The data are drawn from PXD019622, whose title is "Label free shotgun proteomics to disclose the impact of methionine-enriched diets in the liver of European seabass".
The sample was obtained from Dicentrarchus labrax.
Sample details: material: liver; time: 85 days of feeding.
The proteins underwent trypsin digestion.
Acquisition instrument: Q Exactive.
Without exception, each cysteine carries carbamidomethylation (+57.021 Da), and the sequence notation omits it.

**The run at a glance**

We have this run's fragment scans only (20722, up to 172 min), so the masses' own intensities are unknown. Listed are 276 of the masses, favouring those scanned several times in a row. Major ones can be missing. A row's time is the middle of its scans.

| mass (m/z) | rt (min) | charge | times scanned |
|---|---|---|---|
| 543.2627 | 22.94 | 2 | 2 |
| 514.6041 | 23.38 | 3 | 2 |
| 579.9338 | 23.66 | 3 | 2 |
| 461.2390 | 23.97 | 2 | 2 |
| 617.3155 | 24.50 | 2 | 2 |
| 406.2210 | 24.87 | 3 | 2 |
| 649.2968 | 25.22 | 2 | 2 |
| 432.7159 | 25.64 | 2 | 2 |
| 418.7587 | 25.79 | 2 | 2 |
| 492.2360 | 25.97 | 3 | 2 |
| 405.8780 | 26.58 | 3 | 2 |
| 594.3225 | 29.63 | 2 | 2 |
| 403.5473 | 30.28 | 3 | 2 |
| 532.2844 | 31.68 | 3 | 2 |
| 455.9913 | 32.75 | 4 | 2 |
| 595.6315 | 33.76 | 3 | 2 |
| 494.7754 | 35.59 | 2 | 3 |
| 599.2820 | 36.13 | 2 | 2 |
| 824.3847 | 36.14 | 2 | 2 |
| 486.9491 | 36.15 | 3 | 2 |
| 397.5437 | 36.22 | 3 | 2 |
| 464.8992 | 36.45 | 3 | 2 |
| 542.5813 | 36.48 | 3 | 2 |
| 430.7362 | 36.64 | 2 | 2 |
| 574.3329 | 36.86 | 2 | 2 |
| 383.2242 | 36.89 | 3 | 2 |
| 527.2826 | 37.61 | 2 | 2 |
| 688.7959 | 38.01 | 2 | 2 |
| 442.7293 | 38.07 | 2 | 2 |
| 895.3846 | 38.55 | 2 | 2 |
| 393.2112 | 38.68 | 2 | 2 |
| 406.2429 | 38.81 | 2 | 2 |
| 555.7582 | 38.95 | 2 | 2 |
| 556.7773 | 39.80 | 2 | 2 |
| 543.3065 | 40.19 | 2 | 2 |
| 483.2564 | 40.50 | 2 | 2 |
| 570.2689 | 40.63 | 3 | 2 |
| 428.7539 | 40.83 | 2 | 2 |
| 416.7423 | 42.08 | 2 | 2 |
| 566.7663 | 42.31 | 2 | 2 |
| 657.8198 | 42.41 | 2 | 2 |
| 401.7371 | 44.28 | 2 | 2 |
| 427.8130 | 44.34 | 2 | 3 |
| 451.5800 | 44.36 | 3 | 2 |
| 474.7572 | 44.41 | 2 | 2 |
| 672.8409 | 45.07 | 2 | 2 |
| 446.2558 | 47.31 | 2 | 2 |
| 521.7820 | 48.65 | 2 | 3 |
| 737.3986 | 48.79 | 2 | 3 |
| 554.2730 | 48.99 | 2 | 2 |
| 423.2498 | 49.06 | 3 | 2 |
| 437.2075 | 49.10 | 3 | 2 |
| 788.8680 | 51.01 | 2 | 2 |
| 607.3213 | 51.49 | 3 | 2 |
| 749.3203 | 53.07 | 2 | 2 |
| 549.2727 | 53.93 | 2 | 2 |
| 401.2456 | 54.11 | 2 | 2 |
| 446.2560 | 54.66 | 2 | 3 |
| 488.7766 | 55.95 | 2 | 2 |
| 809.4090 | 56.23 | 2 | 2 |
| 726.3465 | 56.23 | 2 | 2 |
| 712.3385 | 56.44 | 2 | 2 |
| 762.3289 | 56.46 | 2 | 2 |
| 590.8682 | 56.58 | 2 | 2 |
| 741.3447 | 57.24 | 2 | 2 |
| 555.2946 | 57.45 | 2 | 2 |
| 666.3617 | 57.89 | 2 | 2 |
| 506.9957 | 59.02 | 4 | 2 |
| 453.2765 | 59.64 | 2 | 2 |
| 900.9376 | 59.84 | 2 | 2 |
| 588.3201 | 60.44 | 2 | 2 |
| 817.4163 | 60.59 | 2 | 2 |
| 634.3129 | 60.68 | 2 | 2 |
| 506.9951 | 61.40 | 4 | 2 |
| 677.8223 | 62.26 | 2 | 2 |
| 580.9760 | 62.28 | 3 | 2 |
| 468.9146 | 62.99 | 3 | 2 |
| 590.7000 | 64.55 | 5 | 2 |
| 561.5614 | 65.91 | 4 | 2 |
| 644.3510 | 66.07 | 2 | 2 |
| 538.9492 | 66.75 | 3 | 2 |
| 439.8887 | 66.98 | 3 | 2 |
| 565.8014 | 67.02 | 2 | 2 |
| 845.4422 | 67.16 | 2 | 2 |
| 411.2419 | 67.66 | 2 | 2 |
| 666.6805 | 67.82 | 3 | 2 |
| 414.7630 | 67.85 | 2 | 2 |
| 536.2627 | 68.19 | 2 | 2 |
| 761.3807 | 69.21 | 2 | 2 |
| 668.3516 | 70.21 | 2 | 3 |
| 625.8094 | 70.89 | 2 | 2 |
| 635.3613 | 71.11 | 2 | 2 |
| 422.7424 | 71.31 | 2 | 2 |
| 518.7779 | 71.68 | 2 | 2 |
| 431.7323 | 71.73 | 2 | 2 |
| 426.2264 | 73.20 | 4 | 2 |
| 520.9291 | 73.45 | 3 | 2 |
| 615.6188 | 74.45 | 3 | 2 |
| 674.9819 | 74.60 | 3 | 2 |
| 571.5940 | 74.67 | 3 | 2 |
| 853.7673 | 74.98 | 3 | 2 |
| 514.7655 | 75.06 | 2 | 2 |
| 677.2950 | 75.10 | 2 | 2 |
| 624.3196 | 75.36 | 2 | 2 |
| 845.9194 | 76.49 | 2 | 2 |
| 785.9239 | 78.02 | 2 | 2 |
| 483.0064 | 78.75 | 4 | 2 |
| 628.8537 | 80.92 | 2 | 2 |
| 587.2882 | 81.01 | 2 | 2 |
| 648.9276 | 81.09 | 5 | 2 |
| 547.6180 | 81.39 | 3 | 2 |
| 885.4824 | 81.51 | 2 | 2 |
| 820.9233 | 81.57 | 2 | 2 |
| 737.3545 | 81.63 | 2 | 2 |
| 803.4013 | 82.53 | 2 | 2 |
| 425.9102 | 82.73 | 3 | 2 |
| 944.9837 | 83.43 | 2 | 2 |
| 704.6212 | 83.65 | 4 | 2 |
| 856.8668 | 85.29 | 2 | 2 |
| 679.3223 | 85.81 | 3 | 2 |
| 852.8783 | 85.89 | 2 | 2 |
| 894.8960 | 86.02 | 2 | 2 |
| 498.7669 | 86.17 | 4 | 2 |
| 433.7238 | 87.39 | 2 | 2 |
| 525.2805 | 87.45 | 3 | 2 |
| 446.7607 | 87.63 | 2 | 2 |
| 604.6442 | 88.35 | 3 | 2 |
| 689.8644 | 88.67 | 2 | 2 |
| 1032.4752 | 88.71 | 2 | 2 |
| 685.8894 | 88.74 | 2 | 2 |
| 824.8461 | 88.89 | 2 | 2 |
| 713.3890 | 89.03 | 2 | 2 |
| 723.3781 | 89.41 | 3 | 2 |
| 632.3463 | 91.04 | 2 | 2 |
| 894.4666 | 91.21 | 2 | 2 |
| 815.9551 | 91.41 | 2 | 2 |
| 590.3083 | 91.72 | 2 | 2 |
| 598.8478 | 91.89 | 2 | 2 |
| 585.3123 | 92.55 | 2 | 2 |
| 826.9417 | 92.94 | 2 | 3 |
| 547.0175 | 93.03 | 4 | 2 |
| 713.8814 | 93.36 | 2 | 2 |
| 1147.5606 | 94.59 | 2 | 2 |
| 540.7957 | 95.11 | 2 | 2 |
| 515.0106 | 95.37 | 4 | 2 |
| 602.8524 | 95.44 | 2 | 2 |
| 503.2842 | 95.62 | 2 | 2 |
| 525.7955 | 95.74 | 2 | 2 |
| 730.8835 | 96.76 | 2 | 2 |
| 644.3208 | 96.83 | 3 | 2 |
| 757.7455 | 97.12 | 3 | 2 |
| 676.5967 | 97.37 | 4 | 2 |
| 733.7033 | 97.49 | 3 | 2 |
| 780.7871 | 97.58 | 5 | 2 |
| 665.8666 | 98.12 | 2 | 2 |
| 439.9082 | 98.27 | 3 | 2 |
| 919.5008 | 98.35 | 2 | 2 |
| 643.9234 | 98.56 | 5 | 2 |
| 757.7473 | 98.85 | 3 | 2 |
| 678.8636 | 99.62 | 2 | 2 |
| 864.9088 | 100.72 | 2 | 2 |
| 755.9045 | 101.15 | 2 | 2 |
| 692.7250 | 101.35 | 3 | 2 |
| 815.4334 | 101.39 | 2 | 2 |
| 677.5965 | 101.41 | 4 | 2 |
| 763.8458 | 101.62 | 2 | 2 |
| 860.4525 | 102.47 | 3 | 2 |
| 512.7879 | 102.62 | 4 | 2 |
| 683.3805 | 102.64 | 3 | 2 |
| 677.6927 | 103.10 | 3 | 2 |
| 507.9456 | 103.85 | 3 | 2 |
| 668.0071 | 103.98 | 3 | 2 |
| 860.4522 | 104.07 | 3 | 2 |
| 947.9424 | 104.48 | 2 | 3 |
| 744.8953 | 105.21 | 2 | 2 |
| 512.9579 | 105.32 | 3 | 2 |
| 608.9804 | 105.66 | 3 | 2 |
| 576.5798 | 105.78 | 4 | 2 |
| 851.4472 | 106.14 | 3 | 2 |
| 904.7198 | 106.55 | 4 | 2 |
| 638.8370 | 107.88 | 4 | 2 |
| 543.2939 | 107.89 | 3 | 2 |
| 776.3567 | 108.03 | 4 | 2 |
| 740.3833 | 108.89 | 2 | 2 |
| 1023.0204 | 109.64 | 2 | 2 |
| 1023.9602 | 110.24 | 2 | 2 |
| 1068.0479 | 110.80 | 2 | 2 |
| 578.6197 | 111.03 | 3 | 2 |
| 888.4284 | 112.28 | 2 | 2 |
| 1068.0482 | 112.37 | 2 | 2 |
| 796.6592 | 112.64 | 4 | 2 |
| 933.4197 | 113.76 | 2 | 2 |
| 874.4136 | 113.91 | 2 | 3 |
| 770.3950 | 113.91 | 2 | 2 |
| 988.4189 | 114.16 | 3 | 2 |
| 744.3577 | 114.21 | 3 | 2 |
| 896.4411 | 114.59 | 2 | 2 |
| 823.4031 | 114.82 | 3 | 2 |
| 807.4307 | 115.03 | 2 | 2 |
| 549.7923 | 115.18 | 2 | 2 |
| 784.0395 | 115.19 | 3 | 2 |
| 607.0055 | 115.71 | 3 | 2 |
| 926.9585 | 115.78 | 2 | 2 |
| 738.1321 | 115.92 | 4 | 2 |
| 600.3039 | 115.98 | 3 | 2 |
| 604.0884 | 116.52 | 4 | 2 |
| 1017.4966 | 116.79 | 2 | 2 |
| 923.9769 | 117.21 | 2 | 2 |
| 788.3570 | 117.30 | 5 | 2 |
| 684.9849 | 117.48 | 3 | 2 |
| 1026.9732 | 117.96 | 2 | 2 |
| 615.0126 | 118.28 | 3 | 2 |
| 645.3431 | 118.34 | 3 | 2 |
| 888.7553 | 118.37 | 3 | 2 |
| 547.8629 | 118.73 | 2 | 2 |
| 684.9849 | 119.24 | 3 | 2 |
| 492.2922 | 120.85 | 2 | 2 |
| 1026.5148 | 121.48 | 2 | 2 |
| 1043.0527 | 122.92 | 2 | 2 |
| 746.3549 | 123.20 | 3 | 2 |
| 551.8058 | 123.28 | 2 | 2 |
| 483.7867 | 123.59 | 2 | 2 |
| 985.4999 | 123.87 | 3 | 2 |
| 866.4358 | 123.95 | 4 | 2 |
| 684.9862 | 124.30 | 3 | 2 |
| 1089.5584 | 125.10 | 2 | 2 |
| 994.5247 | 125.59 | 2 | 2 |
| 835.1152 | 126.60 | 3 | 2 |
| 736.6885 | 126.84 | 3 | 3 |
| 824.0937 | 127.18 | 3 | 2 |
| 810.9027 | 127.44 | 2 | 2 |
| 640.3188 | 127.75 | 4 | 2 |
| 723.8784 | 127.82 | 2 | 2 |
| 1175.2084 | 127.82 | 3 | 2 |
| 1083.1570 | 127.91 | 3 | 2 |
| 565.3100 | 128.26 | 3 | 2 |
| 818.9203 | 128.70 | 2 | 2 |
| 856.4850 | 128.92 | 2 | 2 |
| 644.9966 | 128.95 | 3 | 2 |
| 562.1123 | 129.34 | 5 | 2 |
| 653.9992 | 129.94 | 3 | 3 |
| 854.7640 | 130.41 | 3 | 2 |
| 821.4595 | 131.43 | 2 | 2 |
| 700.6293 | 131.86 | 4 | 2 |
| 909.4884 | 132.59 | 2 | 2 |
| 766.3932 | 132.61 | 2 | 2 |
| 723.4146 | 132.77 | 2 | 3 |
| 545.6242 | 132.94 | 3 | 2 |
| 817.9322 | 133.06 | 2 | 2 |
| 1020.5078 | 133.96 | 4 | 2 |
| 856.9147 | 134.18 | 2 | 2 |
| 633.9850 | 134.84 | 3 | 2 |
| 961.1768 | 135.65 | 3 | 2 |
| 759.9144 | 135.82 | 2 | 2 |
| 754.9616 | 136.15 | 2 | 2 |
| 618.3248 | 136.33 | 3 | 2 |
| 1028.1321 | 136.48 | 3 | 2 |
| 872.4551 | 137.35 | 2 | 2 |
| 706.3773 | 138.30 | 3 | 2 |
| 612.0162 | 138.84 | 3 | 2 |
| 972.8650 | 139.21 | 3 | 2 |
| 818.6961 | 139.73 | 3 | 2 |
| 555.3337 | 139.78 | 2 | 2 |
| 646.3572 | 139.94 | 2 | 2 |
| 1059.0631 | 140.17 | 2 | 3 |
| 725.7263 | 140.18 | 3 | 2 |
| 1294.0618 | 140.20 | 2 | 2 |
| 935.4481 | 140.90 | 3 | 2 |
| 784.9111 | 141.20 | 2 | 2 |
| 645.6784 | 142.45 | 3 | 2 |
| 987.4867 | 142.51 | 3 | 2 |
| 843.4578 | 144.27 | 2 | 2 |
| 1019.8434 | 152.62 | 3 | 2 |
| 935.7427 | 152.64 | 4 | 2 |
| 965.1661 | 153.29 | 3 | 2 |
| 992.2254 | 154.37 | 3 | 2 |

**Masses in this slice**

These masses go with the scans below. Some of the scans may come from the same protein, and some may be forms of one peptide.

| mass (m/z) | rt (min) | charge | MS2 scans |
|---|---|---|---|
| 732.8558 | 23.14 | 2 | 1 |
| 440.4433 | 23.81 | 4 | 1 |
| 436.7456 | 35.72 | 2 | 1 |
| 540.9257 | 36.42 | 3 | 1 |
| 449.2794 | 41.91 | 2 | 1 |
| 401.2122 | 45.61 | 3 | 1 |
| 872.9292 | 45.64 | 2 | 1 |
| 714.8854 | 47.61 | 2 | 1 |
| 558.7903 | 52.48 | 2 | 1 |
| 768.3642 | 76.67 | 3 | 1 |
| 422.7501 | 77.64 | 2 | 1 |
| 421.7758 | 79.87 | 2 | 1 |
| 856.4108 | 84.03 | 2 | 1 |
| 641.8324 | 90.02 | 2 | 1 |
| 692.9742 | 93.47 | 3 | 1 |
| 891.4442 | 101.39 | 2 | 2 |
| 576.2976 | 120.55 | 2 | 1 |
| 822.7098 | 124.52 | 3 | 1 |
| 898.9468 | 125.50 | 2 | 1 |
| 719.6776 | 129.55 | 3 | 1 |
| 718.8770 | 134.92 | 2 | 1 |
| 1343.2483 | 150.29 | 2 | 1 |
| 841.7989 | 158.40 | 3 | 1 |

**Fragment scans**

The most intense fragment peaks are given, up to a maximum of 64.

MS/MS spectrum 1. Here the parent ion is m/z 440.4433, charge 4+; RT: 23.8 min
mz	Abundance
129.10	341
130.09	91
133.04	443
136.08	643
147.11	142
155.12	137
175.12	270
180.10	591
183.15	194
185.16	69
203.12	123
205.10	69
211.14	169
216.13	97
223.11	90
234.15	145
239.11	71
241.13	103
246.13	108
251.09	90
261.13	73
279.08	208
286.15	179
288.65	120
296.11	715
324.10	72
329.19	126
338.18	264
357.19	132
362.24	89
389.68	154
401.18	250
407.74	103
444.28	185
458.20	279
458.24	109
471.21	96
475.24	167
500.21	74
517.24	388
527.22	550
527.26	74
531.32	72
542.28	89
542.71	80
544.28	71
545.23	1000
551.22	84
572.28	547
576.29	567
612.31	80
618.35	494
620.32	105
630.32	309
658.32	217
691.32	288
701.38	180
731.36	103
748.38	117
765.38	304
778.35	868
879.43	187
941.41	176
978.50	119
Fragment matches:
| m/z | ion |
|---|---|
| 133.04 | imm. C(cam) |
| 136.08 | imm. Y |
| 175.12 | y1 |
| 239.11 | internal-TH |
| 286.15 | b2 |
| 288.65 | y4++ |
| 296.11 | internal-CY-CO |
| 324.10 | internal-CY |
| 338.18 | y2 |
| 389.68 | y6++ |
| 401.18 | b3 |
| 458.20 | b4 |
| 471.21 | y7++ |
| 475.24 | y3 |
| 517.24 | a5 |
| 527.22 | b5-H2O |
| 542.71 | y8-NH3++ |
| 545.23 | b5 |
| 551.22 | y8++ |
| 576.29 | y4 |
| 630.32 | a6 |
| 658.32 | b6 |
| 691.32 | y5 |
| 778.35 | y6 |
| 941.41 | y7 |
Best match: REDGSICYSDTHYR (prob. 99%)
Looks chimeric with: REATNPLVMQEESKK (4+), giving y1 147.11, b3 357.19, y3 362.24, b4 458.24, b5 572.28, y6 748.38, y7 879.43, y8 978.50

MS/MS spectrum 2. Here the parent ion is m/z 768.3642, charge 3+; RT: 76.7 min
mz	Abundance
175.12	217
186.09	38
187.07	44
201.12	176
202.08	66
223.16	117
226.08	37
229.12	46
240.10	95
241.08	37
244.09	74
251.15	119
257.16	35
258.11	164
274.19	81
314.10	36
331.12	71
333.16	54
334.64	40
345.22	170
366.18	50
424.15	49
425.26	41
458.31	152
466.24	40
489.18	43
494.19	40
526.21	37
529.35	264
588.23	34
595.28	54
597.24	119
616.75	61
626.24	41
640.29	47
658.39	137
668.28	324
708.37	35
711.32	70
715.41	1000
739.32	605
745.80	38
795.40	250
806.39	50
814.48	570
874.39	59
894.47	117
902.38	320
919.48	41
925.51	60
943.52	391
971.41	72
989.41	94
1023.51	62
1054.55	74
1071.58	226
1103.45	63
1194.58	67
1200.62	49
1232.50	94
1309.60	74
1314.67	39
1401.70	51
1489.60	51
Fragment matches:
| m/z | ion |
|---|---|
| 175.12 | y1 |
| 187.07 | internal-GE |
| 201.12 | internal-ID-CO |
| 202.08 | internal-SN |
| 223.16 | a2 |
| 226.08 | internal-NE-H2O |
| 229.12 | internal-ID |
| 240.10 | internal-EQ-H2O |
| 244.09 | internal-NE |
| 251.15 | b2 |
| 257.16 | y2-NH3 |
| 258.11 | internal-EQ |
| 274.19 | y2 |
| 331.12 | internal-SNE |
| 334.64 | b6++ |
| 345.22 | y3 |
| 366.18 | b3 |
| 458.31 | y4 |
| 494.19 | internal-YSNE |
| 526.21 | b4 |
| 529.35 | y5 |
| 597.24 | b5 |
| 616.75 | b11++ |
| 640.29 | a6 |
| 658.39 | y6 |
| 668.28 | b6 |
| 711.32 | a7 |
| 715.41 | y7 |
| 739.32 | b7 |
| 814.48 | y8 |
| 874.39 | a8 |
| 902.38 | b8 |
| 925.51 | y9-H2O |
| 943.52 | y9 |
| 971.41 | b9-H2O |
| 989.41 | b9 |
| 1054.55 | y10-NH3 |
| 1071.58 | y10 |
| 1103.45 | b10 |
| 1200.62 | y11 |
| 1232.50 | b11 |
| 1314.67 | y12 |
| 1401.70 | y13 |
| 1489.60 | b13 |
Best match: HIDCAAAYSNEQEVGEALAVR (prob. 99%)

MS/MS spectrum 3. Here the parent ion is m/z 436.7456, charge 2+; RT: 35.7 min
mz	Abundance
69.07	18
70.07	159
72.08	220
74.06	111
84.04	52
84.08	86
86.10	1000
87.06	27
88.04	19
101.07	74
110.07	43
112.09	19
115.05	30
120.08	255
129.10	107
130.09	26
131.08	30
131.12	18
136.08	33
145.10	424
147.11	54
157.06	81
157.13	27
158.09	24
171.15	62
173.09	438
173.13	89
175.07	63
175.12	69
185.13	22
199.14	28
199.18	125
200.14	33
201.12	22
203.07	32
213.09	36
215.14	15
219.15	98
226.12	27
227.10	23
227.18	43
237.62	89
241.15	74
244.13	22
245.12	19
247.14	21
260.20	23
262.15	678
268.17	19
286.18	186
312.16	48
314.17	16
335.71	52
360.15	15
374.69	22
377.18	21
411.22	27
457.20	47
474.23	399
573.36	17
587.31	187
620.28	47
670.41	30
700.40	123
Fragment matches:
| m/z | ion |
|---|---|
| 70.07 | imm. P |
| 74.06 | a1 |
| 86.10 | imm. L/I |
| 88.04 | imm. D |
| 112.09 | imm. R-NH3 |
| 145.10 | a2 |
| 157.13 | internal-AI-CO |
| 158.09 | y1-NH3 |
| 173.09 | b2 |
| 175.07 | internal-DS-CO |
| 175.12 | y1 |
| 185.13 | internal-AI |
| 199.18 | internal-IL-CO |
| 203.07 | internal-DS |
| 213.09 | internal-PD |
| 227.18 | internal-IL |
| 237.62 | y4++ |
| 245.12 | y2-NH3 |
| 262.15 | y2 |
| 268.17 | b3-H2O |
| 286.18 | b3 |
| 360.15 | y3-NH3 |
| 377.18 | y3 |
| 457.20 | y4-NH3 |
| 474.23 | y4 |
| 587.31 | y5 |
| 700.40 | y6 |
Best match: TAILPDSR (prob. 99%)

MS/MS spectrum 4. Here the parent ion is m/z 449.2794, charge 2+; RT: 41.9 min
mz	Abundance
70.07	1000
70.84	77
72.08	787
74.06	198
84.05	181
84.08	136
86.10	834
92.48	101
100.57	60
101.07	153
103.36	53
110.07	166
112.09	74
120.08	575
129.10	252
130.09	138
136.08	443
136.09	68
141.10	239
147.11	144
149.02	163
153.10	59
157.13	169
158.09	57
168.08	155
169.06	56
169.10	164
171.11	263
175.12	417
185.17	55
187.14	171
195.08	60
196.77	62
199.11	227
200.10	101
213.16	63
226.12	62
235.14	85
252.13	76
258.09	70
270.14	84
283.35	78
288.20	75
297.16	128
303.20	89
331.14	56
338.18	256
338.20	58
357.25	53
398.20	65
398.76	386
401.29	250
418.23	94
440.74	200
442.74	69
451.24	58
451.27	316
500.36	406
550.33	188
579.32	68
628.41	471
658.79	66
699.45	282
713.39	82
Fragment matches:
| m/z | ion |
|---|---|
| 70.07 | imm. P |
| 72.08 | imm. V |
| 74.06 | a1 |
| 84.05 | imm. Q-NH3 |
| 86.10 | imm. L/I |
| 101.07 | imm. Q |
| 112.09 | imm. R-NH3 |
| 141.10 | internal-PA-CO |
| 158.09 | y1-NH3 |
| 169.10 | internal-PA |
| 171.11 | a2 |
| 175.12 | y1 |
| 185.17 | internal-VI-CO |
| 199.11 | b2 |
| 200.10 | internal-AQ |
| 213.16 | internal-VI |
| 252.13 | b3-H2O |
| 270.14 | b3 |
| 288.20 | y2 |
| 297.16 | internal-PAQ |
| 398.20 | b4 |
| 398.76 | y7++ |
| 401.29 | y3 |
| 500.36 | y4 |
| 628.41 | y5 |
| 699.45 | y6 |
Best match: TPAQVILR (prob. 50%); TPAQVLIR (prob. 50%)

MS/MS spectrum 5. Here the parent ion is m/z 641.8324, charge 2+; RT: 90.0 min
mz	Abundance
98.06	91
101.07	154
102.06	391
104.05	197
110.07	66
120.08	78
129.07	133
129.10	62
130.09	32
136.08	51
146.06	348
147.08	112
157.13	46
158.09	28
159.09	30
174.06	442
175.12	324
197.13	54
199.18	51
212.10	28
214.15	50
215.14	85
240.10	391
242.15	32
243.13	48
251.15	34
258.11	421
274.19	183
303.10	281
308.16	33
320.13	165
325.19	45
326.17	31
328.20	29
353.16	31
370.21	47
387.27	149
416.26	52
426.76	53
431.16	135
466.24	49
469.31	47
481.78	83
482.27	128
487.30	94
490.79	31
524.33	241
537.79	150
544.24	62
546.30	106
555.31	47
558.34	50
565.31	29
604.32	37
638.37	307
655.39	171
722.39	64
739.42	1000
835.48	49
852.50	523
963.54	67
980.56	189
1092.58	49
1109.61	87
Fragment matches:
| m/z | ion |
|---|---|
| 101.07 | imm. Q |
| 102.06 | imm. E |
| 104.05 | imm. M |
| 110.07 | imm. H |
| 146.06 | a1 |
| 158.09 | y1-NH3 |
| 174.06 | b1 |
| 175.12 | y1 |
| 197.13 | internal-IT-H2O |
| 214.15 | internal-QI-CO |
| 215.14 | internal-IT |
| 240.10 | internal-EQ-H2O |
| 242.15 | internal-QI |
| 251.15 | internal-HL |
| 258.11 | internal-EQ |
| 274.19 | y2 |
| 303.10 | b2 |
| 353.16 | internal-TNH |
| 370.21 | y6++ |
| 387.27 | y3 |
| 426.76 | y7++ |
| 431.16 | b3 |
| 466.24 | internal-ITNH |
| 481.78 | y8-H2O++ |
| 482.27 | y8-NH3++ |
| 490.79 | y8++ |
| 524.33 | y4 |
| 544.24 | b4 |
| 546.30 | y9-H2O++ |
| 555.31 | y9++ |
| 638.37 | y5 |
| 722.39 | y6-NH3 |
| 739.42 | y6 |
| 835.48 | y7-NH3 |
| 852.50 | y7 |
| 963.54 | y8-NH3 |
| 980.56 | y8 |
| 1092.58 | y9-NH3 |
| 1109.61 | y9 |
Best match: (ac)-MEQITNHLVR (prob. 99%)

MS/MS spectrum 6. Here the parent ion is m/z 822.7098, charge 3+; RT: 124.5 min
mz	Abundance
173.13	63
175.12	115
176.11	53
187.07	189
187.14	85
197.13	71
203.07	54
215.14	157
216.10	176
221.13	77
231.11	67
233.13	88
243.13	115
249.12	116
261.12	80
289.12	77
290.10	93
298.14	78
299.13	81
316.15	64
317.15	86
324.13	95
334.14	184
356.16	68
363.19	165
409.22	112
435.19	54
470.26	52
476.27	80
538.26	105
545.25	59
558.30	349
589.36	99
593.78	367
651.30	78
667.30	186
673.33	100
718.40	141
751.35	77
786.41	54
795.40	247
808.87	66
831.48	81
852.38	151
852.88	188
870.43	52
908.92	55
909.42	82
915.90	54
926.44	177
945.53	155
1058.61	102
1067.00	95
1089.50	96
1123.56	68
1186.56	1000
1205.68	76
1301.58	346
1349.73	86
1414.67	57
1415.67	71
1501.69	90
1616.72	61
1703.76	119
Fragment matches:
| m/z | ion |
|---|---|
| 175.12 | y1 |
| 187.07 | b2 |
| 187.14 | internal-TL-CO |
| 197.13 | internal-TL-H2O |
| 203.07 | internal-SD |
| 215.14 | internal-TL |
| 216.10 | internal-TN |
| 221.13 | internal-FT-CO |
| 231.11 | internal-FT-H2O |
| 249.12 | internal-FT |
| 261.12 | y4-NH3++ |
| 290.10 | internal-SDS |
| 298.14 | internal-LSD-H2O |
| 299.13 | internal-TNT-H2O |
| 316.15 | internal-LSD |
| 317.15 | internal-TNT |
| 334.14 | b3 |
| 409.22 | y3 |
| 435.19 | b4 |
| 538.26 | y4 |
| 545.25 | y8++ |
| 593.78 | y9++ |
| 651.30 | y10++ |
| 667.30 | y5 |
| 751.35 | y12++ |
| 795.40 | y6 |
| 808.87 | y13++ |
| 852.38 | y14++ |
| 852.88 | y14++ isotope |
| 908.92 | y15++ |
| 909.42 | y15++ isotope |
| 926.44 | y7 |
| 1067.00 | y18++ |
| 1089.50 | y8 |
| 1186.56 | y9 |
| 1301.58 | y10 |
| 1414.67 | y11 |
| 1415.67 | y11 isotope |
| 1501.69 | y12 |
| 1616.72 | y13 |
| 1703.76 | y14 |
Best match: DAFTNTLSDSIDPYMKEESFR (prob. 99%)

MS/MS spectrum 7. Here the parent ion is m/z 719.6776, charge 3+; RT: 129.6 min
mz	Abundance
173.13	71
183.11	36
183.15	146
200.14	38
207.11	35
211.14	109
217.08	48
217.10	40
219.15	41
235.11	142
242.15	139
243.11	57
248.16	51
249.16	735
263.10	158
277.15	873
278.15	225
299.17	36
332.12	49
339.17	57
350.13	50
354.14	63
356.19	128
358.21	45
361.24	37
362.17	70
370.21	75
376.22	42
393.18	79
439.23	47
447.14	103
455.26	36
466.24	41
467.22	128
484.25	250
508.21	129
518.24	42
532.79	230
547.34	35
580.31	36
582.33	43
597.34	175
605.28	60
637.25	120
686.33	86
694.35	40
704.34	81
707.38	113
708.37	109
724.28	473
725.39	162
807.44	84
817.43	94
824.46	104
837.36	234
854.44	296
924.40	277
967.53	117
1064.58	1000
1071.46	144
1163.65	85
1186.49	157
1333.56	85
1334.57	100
Fragment matches:
| m/z | ion |
|---|---|
| 242.15 | b2 |
| 278.15 | y2 |
| 332.12 | internal-DFS-H2O |
| 350.13 | internal-DFS |
| 356.19 | internal-QNL |
| 362.17 | internal-VFD |
| 370.21 | b3 |
| 393.18 | y3 |
| 447.14 | internal-SEDD |
| 455.26 | internal-NLQV |
| 466.24 | b4-H2O |
| 467.22 | b4-NH3 |
| 484.25 | b4 |
| 508.21 | y4 |
| 580.31 | b5-NH3 |
| 597.34 | b5 |
| 637.25 | y5 |
| 708.37 | b6-NH3 |
| 724.28 | y6 |
| 725.39 | b6 |
| 807.44 | b7-NH3 |
| 824.46 | b7 |
| 837.36 | y7 |
| 924.40 | y8 |
| 1071.46 | y9 |
| 1186.49 | y10 |
| 1333.56 | y11 |
| 1334.57 | y11 isotope |
Best match: IQQNLQVFDFSLSEDDMK (prob. 99%)
Looks chimeric with: LYVPLFCSVITK (2+), giving y2 248.16, b2 277.15, y3 361.24, b3 376.22, y5 547.34, y6 707.38, y7 854.44, y8 967.53, y9 1064.58, y10 1163.65

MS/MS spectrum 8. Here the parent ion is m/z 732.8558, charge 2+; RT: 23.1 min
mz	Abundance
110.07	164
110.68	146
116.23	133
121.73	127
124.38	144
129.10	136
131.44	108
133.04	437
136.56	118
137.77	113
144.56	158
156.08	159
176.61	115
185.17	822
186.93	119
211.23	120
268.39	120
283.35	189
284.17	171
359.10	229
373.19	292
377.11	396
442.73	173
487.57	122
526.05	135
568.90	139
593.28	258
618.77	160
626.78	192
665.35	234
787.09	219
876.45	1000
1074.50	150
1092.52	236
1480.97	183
Fragment matches:
| m/z | ion |
|---|---|
| 110.07 | imm. H |
| 129.10 | y1-H2O |
| 133.04 | imm. C(cam) |
| 185.17 | a2 |
| 284.17 | y2 |
| 359.10 | internal-CTD-H2O |
| 373.19 | b3 |
| 377.11 | internal-CTD |
| 593.28 | internal-PNPHF |
| 626.78 | y10++ |
| 665.35 | y5 |
| 876.45 | y7 |
| 1074.50 | y9-H2O |
| 1092.52 | y9 |
Best match: VICTDPNPHFHK (prob. 90%)

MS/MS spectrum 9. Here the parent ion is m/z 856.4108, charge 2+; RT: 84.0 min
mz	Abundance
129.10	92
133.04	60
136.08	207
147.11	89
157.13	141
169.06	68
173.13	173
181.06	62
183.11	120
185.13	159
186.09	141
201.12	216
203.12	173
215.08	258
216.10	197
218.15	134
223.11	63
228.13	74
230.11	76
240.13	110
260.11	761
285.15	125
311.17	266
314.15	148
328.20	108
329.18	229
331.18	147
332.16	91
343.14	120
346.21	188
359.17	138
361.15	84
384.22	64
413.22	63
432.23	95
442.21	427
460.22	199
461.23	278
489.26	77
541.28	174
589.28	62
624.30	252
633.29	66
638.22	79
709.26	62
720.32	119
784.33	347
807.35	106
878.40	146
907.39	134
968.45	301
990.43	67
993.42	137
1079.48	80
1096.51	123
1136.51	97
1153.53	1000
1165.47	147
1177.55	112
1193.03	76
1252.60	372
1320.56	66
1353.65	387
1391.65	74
Fragment matches:
| m/z | ion |
|---|---|
| 129.10 | y1-H2O |
| 133.04 | imm. C(cam) |
| 136.08 | imm. Y |
| 147.11 | y1 |
| 157.13 | internal-LA-CO |
| 185.13 | internal-LA |
| 186.09 | internal-GQ |
| 201.12 | y2-NH3 |
| 218.15 | y2 |
| 260.11 | b3 |
| 285.15 | internal-VGQ |
| 314.15 | internal-MVT-H2O |
| 328.20 | y3-H2O |
| 329.18 | y3-NH3 |
| 331.18 | a4 |
| 332.16 | internal-MVT |
| 346.21 | y3 |
| 359.17 | b4 |
| 432.23 | a5 |
| 442.21 | b5-H2O |
| 460.22 | b5 |
| 461.23 | y4 |
| 541.28 | b6-H2O |
| 624.30 | y5 |
| 784.33 | y6 |
| 968.45 | y8 |
| 1079.48 | y9-NH3 |
| 1096.51 | y9 |
| 1136.51 | y10-NH3 |
| 1153.53 | y10 |
| 1252.60 | y11 |
| 1353.65 | y12 |
Best match: GAMVTVGQLACYDQAK (prob. 99%)

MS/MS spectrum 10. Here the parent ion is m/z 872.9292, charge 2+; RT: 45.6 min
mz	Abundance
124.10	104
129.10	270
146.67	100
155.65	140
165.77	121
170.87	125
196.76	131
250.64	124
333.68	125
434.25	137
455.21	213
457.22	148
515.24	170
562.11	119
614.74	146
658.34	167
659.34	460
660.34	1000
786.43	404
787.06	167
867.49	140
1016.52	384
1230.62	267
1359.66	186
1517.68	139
Fragment matches:
| m/z | ion |
|---|---|
| 515.24 | b5 |
| 786.43 | y7 |
| 1016.52 | y9 |
| 1230.62 | y11 |
| 1359.66 | y12 |
Best match: AGEKEDVTEPAVCALR (prob. 90%)

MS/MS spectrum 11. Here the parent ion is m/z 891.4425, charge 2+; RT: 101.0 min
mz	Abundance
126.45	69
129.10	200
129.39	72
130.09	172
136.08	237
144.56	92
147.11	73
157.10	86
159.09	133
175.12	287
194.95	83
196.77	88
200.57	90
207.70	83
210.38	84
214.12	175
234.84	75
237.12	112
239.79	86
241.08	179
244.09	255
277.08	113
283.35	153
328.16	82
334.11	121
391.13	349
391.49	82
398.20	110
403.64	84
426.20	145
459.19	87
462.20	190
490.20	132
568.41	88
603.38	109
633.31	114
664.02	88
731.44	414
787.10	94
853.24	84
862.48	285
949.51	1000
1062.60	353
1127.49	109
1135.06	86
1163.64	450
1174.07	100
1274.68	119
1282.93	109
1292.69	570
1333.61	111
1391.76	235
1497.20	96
Fragment matches: nothing assigned
Best match: no confident match

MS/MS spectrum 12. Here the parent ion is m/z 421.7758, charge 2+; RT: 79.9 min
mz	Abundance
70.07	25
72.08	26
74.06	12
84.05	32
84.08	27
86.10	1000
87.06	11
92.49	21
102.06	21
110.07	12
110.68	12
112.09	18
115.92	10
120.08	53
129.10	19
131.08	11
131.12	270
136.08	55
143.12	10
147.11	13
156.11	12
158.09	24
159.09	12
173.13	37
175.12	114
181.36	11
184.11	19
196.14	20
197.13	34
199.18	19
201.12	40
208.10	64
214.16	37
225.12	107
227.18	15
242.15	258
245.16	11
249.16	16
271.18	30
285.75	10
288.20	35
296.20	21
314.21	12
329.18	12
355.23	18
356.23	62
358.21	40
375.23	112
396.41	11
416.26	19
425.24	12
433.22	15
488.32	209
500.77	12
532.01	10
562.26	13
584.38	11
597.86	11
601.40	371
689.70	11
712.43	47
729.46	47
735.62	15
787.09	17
Fragment matches:
| m/z | ion |
|---|---|
| 84.05 | imm. Q-NH3 |
| 86.10 | imm. L/I |
| 112.09 | imm. R-NH3 |
| 158.09 | y1-NH3 |
| 173.13 | internal-LS-CO |
| 175.12 | y1 |
| 199.18 | internal-IL-CO |
| 201.12 | internal-LS |
| 214.16 | a2 |
| 225.12 | b2-NH3 |
| 227.18 | internal-IL |
| 242.15 | b2 |
| 271.18 | y2-NH3 |
| 288.20 | y2 |
| 296.20 | internal-ILS-H2O |
| 314.21 | internal-ILS |
| 355.23 | b3 |
| 356.23 | y6-H2O++ |
| 358.21 | y3-NH3 |
| 375.23 | y3 |
| 488.32 | y4 |
| 584.38 | y5-NH3 |
| 601.40 | y5 |
| 712.43 | y6-NH3 |
| 729.46 | y6 |
Best match: LQILSLR (prob. 99%)

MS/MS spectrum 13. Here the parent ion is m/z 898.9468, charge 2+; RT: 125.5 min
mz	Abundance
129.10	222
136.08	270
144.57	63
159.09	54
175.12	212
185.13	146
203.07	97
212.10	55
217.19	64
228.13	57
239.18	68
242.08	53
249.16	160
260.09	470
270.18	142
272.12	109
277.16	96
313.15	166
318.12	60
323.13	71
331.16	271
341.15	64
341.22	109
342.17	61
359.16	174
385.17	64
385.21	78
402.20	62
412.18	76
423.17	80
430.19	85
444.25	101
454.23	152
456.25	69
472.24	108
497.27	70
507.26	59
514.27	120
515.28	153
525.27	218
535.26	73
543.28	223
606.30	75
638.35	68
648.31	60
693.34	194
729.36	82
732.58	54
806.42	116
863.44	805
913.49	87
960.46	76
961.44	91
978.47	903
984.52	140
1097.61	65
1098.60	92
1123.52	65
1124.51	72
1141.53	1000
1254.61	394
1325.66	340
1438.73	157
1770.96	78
Fragment matches:
| m/z | ion |
|---|---|
| 136.08 | imm. Y |
| 175.12 | y1 |
| 185.13 | internal-LA |
| 203.07 | b2 |
| 242.08 | b3-H2O |
| 249.16 | internal-LY-CO |
| 260.09 | b3 |
| 270.18 | internal-GVL |
| 272.12 | internal-DGV |
| 277.16 | internal-LY |
| 318.12 | y2-NH3 |
| 331.16 | a4 |
| 341.15 | b4-H2O |
| 341.22 | internal-GVLA |
| 359.16 | b4 |
| 385.21 | internal-DGVL |
| 444.25 | a5 |
| 454.23 | b5-H2O |
| 472.24 | b5 |
| 515.28 | a6 |
| 525.27 | b6-H2O |
| 535.26 | y4 |
| 543.28 | b6 |
| 606.30 | y5 |
| 638.35 | b7-H2O |
| 693.34 | y6 |
| 806.42 | y7 |
| 863.44 | y8 |
| 960.46 | y9-H2O |
| 961.44 | y9-NH3 |
| 978.47 | y9 |
| 1123.52 | y10-H2O |
| 1124.51 | y10-NH3 |
| 1141.53 | y10 |
| 1254.61 | y11 |
| 1325.66 | y12 |
| 1438.73 | y13 |
Best match: SDGVLALYN(deam)GLSASLCR (prob. 99%)

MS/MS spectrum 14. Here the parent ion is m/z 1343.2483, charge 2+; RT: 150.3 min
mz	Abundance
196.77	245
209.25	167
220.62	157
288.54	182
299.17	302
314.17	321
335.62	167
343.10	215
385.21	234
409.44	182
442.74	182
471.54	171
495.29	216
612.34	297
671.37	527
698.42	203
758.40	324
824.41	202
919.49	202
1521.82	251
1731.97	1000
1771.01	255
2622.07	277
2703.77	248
Fragment matches:
| m/z | ion |
|---|---|
| 299.17 | internal-IAN |
| 314.17 | b3 |
| 385.21 | b4 |
| 612.34 | b6 |
| 671.37 | y6 |
| 698.42 | internal-PLFVQL |
| 758.40 | y7 |
| 824.41 | b8-NH3 |
| 1521.82 | y13 |
| 1731.97 | y15 |
Best match: AEIANLQTIPLFVQLLYSPVDNVK (prob. 90%)

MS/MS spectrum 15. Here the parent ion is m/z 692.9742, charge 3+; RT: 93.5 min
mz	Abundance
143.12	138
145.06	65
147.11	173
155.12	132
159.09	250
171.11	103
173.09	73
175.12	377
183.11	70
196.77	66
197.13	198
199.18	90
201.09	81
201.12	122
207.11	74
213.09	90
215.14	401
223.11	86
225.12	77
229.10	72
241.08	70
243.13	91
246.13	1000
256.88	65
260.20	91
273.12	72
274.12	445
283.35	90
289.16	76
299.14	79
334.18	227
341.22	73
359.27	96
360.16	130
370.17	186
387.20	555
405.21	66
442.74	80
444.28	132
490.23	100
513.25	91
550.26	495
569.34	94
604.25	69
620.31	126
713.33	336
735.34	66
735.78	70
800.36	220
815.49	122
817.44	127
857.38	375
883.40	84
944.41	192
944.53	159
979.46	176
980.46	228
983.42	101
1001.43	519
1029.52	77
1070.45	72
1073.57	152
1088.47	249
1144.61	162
Fragment matches:
| m/z | ion |
|---|---|
| 145.06 | internal-SG |
| 159.09 | imm. W |
| 175.12 | y1 |
| 183.11 | internal-IS-H2O |
| 201.12 | internal-IS |
| 213.09 | internal-PD |
| 246.13 | a2 |
| 273.12 | y2-NH3 |
| 274.12 | b2 |
| 370.17 | y3-NH3 |
| 513.25 | b5-H2O |
| 550.26 | y4 |
| 713.33 | y5 |
| 800.36 | y6 |
| 857.38 | y7 |
| 944.41 | y8 |
| 983.42 | y9-H2O |
| 1001.43 | y9 |
| 1070.45 | y10-H2O |
| 1088.47 | y10 |
Best match: CLISGWGNTSGSGSYYPDR (prob. 99%)

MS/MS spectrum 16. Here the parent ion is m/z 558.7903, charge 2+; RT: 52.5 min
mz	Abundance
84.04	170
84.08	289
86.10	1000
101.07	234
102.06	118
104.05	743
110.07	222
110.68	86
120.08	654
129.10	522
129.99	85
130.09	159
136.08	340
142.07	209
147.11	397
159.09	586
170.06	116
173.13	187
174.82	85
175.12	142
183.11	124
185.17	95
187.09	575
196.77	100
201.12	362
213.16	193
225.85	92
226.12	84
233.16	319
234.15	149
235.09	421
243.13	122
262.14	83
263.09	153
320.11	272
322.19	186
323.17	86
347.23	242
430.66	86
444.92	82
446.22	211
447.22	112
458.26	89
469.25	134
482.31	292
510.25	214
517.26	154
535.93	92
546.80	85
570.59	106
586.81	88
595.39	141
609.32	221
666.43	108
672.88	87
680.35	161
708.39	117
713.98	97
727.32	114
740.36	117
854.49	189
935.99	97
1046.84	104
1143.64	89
Fragment matches:
| m/z | ion |
|---|---|
| 84.08 | imm. K-NH3 |
| 86.10 | imm. L/I |
| 104.05 | imm. M |
| 110.07 | imm. H |
| 129.10 | y1-H2O |
| 130.09 | y1-NH3 |
| 147.11 | y1 |
| 235.09 | a2 |
| 263.09 | b2 |
| 320.11 | b3 |
| 322.19 | internal-AIH |
| 482.31 | y4 |
| 595.39 | y5 |
| 666.43 | y6 |
| 854.49 | y8 |
Best match: MMGMAIHVVK (prob. 99%)

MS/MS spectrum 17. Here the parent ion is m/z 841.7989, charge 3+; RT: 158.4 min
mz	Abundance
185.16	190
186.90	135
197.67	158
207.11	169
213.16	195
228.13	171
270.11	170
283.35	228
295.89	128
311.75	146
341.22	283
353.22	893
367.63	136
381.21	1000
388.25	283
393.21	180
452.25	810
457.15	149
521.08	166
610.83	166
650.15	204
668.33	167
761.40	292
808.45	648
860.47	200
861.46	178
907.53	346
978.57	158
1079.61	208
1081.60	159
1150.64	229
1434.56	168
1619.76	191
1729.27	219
Fragment matches:
| m/z | ion |
|---|---|
| 207.11 | b2-H2O |
| 228.13 | internal-LN |
| 341.22 | internal-LNL |
| 353.22 | a4 |
| 381.21 | b4 |
| 393.21 | y3-H2O |
| 452.25 | b5 |
| 808.45 | y7 |
| 907.53 | y8 |
| 978.57 | y9 |
| 1079.61 | y10 |
| 1150.64 | y11 |
Best match: (pyro)-QIGVAYITATSTALATAVGLNLYTK (prob. 90%)

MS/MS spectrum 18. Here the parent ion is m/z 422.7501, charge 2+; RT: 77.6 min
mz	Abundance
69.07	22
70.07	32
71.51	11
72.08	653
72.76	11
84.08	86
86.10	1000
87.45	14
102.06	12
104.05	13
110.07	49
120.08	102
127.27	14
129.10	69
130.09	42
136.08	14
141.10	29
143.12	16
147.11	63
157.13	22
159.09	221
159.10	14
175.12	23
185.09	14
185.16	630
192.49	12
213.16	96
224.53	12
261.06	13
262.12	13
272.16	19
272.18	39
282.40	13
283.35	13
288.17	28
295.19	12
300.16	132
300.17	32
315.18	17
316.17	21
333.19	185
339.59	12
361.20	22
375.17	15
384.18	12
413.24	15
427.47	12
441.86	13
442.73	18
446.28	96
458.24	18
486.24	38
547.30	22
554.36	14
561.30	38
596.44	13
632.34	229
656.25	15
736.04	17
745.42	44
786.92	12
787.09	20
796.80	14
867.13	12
Fragment matches:
| m/z | ion |
|---|---|
| 72.08 | imm. V |
| 84.08 | imm. K-NH3 |
| 86.10 | imm. L/I |
| 129.10 | y1-H2O |
| 130.09 | y1-NH3 |
| 147.11 | y1 |
| 159.09 | imm. W |
| 185.16 | a2 |
| 213.16 | b2 |
| 272.18 | internal-LW-CO |
| 300.16 | internal-IAD |
| 300.17 | internal-LW |
| 315.18 | y2-H2O |
| 316.17 | y2-NH3 |
| 333.19 | y2 |
| 413.24 | internal-IADL |
| 446.28 | y3 |
| 486.24 | internal-ADLW |
| 561.30 | y4 |
| 632.34 | y5 |
| 745.42 | y6 |
Best match: VIADLWK (prob. 99%)

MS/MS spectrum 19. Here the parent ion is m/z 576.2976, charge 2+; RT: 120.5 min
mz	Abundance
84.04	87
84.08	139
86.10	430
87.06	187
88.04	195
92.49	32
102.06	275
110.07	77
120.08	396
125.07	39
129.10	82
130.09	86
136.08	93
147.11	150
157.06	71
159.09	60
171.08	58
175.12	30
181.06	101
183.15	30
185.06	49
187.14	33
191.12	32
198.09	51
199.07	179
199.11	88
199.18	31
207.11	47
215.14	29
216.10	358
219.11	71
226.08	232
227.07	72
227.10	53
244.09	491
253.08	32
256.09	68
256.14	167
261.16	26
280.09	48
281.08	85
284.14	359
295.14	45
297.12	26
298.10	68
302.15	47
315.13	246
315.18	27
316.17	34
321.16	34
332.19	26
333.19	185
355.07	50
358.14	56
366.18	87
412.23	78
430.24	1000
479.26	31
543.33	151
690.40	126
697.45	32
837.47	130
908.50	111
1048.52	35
Fragment matches:
| m/z | ion |
|---|---|
| 84.04 | imm. E-H2O |
| 84.08 | imm. K-NH3 |
| 86.10 | imm. L/I |
| 87.06 | a1 |
| 102.06 | imm. E |
| 120.08 | imm. F |
| 129.10 | y1-H2O |
| 130.09 | y1-NH3 |
| 147.11 | y1 |
| 159.09 | imm. W |
| 191.12 | internal-AF-CO |
| 216.10 | a2 |
| 219.11 | internal-AF |
| 226.08 | b2-H2O |
| 227.07 | b2-NH3 |
| 244.09 | b2 |
| 256.14 | internal-PW-CO |
| 261.16 | internal-FL |
| 284.14 | internal-PW |
| 295.14 | internal-FF |
| 297.12 | b3-H2O |
| 298.10 | b3-NH3 |
| 315.13 | b3 |
| 315.18 | y2-H2O |
| 316.17 | y2-NH3 |
| 333.19 | y2 |
| 366.18 | internal-AFF |
| 412.23 | y3-H2O |
| 430.24 | y3 |
| 479.26 | internal-AFFL |
| 543.33 | y4 |
| 690.40 | y5 |
| 837.47 | y6 |
| 908.50 | y7 |
Best match: NEAFFLPWK (prob. 99%)

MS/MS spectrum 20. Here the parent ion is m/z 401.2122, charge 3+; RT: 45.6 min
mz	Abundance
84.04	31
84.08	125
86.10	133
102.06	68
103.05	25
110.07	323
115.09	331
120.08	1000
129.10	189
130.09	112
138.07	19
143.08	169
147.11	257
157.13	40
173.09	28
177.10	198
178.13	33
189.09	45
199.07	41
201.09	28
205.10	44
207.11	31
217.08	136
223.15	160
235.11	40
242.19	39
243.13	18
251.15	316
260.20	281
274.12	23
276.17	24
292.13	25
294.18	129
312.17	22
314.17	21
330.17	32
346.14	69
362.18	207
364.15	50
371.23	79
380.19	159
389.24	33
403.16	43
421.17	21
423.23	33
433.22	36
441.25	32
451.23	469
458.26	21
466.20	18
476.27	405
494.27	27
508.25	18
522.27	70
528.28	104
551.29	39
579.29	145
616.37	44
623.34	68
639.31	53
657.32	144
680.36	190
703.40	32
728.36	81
Fragment matches:
| m/z | ion |
|---|---|
| 84.04 | imm. E-H2O |
| 84.08 | imm. K-NH3 |
| 86.10 | imm. L/I |
| 102.06 | imm. E |
| 110.07 | imm. H |
| 120.08 | imm. F |
| 129.10 | y1-H2O |
| 130.09 | y1-NH3 |
| 147.11 | y1 |
| 173.09 | internal-EA-CO |
| 177.10 | internal-GF-CO |
| 189.09 | internal-SE-CO |
| 199.07 | internal-SE-H2O |
| 201.09 | internal-EA |
| 205.10 | internal-GF |
| 207.11 | internal-FS-CO |
| 217.08 | internal-SE |
| 223.15 | a2 |
| 235.11 | internal-FS |
| 242.19 | y2-H2O |
| 243.13 | internal-LE |
| 251.15 | b2 |
| 260.20 | y2 |
| 274.12 | internal-GFS-H2O |
| 292.13 | internal-GFS |
| 312.17 | y5++ |
| 314.17 | internal-LEA |
| 330.17 | internal-SEL |
| 346.14 | internal-FSE-H2O |
| 362.18 | b3-H2O |
| 364.15 | internal-FSE |
| 371.23 | y3-H2O |
| 380.19 | b3 |
| 389.24 | y3 |
| 421.17 | internal-GFSE |
| 423.23 | a4 |
| 433.22 | b4-H2O |
| 451.23 | b4 |
| 458.26 | y4-H2O |
| 476.27 | y4 |
| 494.27 | a5 |
| 522.27 | b5 |
| 551.29 | a6 |
| 579.29 | b6 |
| 623.34 | y5 |
| 680.36 | y6 |
Best match: HLEAAGFSELK (prob. 99%)
Looks chimeric with: AAESFFK (2+), giving b2 143.08, y2 294.18, y3 441.25, y4 528.28, y5 657.32, y6 728.36

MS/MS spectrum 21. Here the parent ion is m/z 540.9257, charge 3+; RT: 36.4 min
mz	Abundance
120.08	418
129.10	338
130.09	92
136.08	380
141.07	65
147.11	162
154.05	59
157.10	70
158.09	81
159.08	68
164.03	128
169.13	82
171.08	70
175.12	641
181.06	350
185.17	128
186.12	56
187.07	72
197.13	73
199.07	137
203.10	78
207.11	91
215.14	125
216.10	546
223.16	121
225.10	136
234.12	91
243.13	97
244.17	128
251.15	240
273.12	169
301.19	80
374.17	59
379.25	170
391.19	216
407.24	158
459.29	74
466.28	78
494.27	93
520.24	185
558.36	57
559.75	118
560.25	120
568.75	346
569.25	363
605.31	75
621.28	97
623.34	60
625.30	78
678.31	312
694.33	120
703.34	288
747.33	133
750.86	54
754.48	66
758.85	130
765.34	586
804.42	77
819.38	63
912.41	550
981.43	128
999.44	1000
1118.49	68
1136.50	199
Fragment matches:
| m/z | ion |
|---|---|
| 120.08 | imm. F |
| 129.10 | internal-GV-CO |
| 141.07 | internal-GT-H2O |
| 157.10 | internal-GV |
| 158.09 | y1-NH3 |
| 159.08 | internal-GT |
| 175.12 | y1 |
| 199.07 | b2-NH3 |
| 216.10 | b2 |
| 223.16 | internal-LH-CO |
| 225.10 | internal-HS |
| 251.15 | internal-LH |
| 273.12 | b3 |
| 374.17 | y3-NH3 |
| 391.19 | y3 |
| 407.24 | internal-GVLH |
| 520.24 | y4 |
| 559.75 | y10-H2O++ |
| 560.25 | y10-H2O++ isotope |
| 568.75 | y10++ |
| 569.25 | y10++ isotope |
| 605.31 | b6-NH3 |
| 621.28 | y5 |
| 625.30 | y11++ |
| 678.31 | y6 |
| 694.33 | y13-H2O++ |
| 703.34 | y13++ |
| 747.33 | y7-H2O |
| 758.85 | y14-NH3++ |
| 765.34 | y7 |
| 912.41 | y8 |
| 981.43 | y9-H2O |
| 999.44 | y9 |
| 1118.49 | y10-H2O |
| 1136.50 | y10 |
Best match: SQGVLHSFSGTETDR (prob. 99%)

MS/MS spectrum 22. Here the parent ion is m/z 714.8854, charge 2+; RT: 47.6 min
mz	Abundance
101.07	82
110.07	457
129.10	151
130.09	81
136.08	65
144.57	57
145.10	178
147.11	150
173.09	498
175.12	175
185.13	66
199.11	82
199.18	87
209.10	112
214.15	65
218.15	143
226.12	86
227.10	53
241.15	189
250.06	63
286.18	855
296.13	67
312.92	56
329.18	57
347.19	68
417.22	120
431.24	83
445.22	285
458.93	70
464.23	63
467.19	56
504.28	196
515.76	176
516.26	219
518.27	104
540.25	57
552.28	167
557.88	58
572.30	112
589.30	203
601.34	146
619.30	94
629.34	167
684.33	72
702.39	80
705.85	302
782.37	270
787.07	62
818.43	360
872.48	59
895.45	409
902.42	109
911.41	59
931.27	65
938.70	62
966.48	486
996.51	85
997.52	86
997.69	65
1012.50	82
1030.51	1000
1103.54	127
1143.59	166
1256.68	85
Compared with scan 3, the neutral mass is about 556.28 Da heavier. Recurring here: that scan's b2 and b3. Moved by the same mass, divided by the ion's charge: scan 3's y2 to 818.43 (y7 here), y4 to 1030.51 (y9 here), y4++ to 515.76 (y9++ here), y5 to 1143.59 (y10 here), y6 to 1256.68 (y11 here).
Fragment matches:
| m/z | ion |
|---|---|
| 129.10 | y1-H2O |
| 130.09 | y1-NH3 |
| 145.10 | a2 |
| 147.11 | y1 |
| 173.09 | b2 |
| 218.15 | y2 |
| 286.18 | b3 |
| 329.18 | y3-H2O |
| 347.19 | y3 |
| 515.76 | y9++ |
| 572.30 | y10++ |
| 684.33 | internal-PDSRLD |
| 818.43 | y7 |
| 1012.50 | y9-H2O |
| 1030.51 | y9 |
| 1143.59 | y10 |
| 1256.68 | y11 |
Best match: TAILPDSRLDEAK (prob. 99%)

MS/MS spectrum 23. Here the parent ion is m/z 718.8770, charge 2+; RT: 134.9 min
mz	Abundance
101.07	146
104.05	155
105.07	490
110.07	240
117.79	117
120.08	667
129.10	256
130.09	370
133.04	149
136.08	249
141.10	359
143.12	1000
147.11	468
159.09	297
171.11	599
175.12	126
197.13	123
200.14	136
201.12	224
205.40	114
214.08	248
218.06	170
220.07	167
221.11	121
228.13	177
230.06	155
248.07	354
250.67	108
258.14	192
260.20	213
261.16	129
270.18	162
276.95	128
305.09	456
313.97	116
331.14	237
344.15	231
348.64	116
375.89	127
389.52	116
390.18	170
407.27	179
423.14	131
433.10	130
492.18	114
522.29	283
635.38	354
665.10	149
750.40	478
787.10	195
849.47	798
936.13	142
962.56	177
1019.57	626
Fragment matches:
| m/z | ion |
|---|---|
| 120.08 | imm. F |
| 129.10 | y1-H2O |
| 130.09 | y1-NH3 |
| 133.04 | imm. C(cam) |
| 143.12 | a2 |
| 147.11 | y1 |
| 171.11 | b2 |
| 201.12 | internal-IS |
| 218.06 | internal-CG |
| 220.07 | internal-SC-CO |
| 230.06 | internal-SC-H2O |
| 248.07 | internal-SC |
| 258.14 | b3 |
| 260.20 | y2 |
| 261.16 | internal-FL |
| 270.18 | internal-GLV |
| 305.09 | internal-SCG |
| 331.14 | internal-CGL |
| 344.15 | internal-DLD |
| 407.27 | y3 |
| 522.29 | y4 |
| 635.38 | y5 |
| 750.40 | y6 |
| 849.47 | y7 |
| 962.56 | y8 |
| 1019.57 | y9 |
Best match: GISCGLVDLDFLK (prob. 99%)

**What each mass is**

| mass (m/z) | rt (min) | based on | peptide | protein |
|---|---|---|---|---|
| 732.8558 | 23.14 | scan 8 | VICTDPNPHFHK | Methyltransferase type 11 domain-containing protein (A0A8P4K567) |
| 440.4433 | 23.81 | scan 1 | REDGSICYSDTHYR | akr1a1a |
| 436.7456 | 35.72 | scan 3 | TAILPDSR | sfxn2 |
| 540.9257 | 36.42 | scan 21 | SQGVLHSFSGTETDR | AK3 |
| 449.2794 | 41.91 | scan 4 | TPAQVILR (I or L uncertain) | akr1a1a |
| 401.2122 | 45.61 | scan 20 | HLEAAGFSELK | Methyltransferase type 11 domain-containing protein (A0A8P4K567) |
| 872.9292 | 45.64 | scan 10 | AGEKEDVTEPAVCALR | jupa |
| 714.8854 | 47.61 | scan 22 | TAILPDSRLDEAK | sfxn2 |
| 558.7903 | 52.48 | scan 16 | MMGMAIHVVK | slc25a10b |
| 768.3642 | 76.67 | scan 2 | HIDCAAAYSNEQEVGEALAVR | akr1a1a |
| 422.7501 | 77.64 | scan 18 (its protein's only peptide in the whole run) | VIADLWK | npm1a (rests on one peptide) |
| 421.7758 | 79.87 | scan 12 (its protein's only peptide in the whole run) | LQILSLR | rsu1 (rests on one peptide) |
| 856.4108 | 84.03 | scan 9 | GAMVTVGQLACYDQAK | slc25a10b |
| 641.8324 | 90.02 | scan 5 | (ac)-MEQITNHLVR | a variant or close relative of sult3st1 |
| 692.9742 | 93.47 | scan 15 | CLISGWGNTSGSGSYYPDR | trypsin (A0A8C4F9G2) |
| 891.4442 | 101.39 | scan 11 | unknown | - |
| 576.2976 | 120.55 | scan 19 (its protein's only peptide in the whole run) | NEAFFLPWK | Natterin-3-like (A0A8P4G912) (rests on one peptide) |
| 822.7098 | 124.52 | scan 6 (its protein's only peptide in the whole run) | DAFTNTLSDSIDPYMKEESFR | Tetraspanin (A0A8P4K7R1) (rests on one peptide) |
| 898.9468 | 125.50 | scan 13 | SDGVLALYN(deam)GLSASLCR | slc25a10b |
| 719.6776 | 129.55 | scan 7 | IQQNLQVFDFSLSEDDMK | akr1a1a |
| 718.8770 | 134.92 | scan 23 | GISCGLVDLDFLK | itga9 |
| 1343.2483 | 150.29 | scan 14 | AEIANLQTIPLFVQLLYSPVDNVK | jupa |
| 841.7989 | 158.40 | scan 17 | (pyro)-QIGVAYITATSTALATAVGLNLYTK | sfxn2 |

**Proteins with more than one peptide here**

- Scans 1, 2, 4 and 7: 4 peptides of alcohol dehydrogenase (NADP(+)) (akr1a1a, A0A8P4KB92). These scans cover residues 46-66, 131-144, 247-254 and 273-290 of its 328 residues.
- Scans 3, 17 and 22: 3 peptides of Sidoreflexin (sfxn2, A0A8C4INY6). These scans cover residues 33-45 and 143-167 of its 320 residues.
- Scans 8 and 20: 2 peptides of Methyltransferase type 11 domain-containing protein (A0A8P4K567). These scans cover residues 127-138 and 244-254 of its 276 residues.
- Scans 9, 13 and 16: 3 peptides of Mitochondrial dicarboxylate carrier (slc25a10b, A0A8P4GS38). These scans cover residues 43-69 and 170-185 of its 286 residues.
- Scans 10 and 14: 2 peptides of Junction plakoglobin a (jupa, A0A8C4IQJ3). These scans cover residues 434-449 and 566-589 of its 723 residues.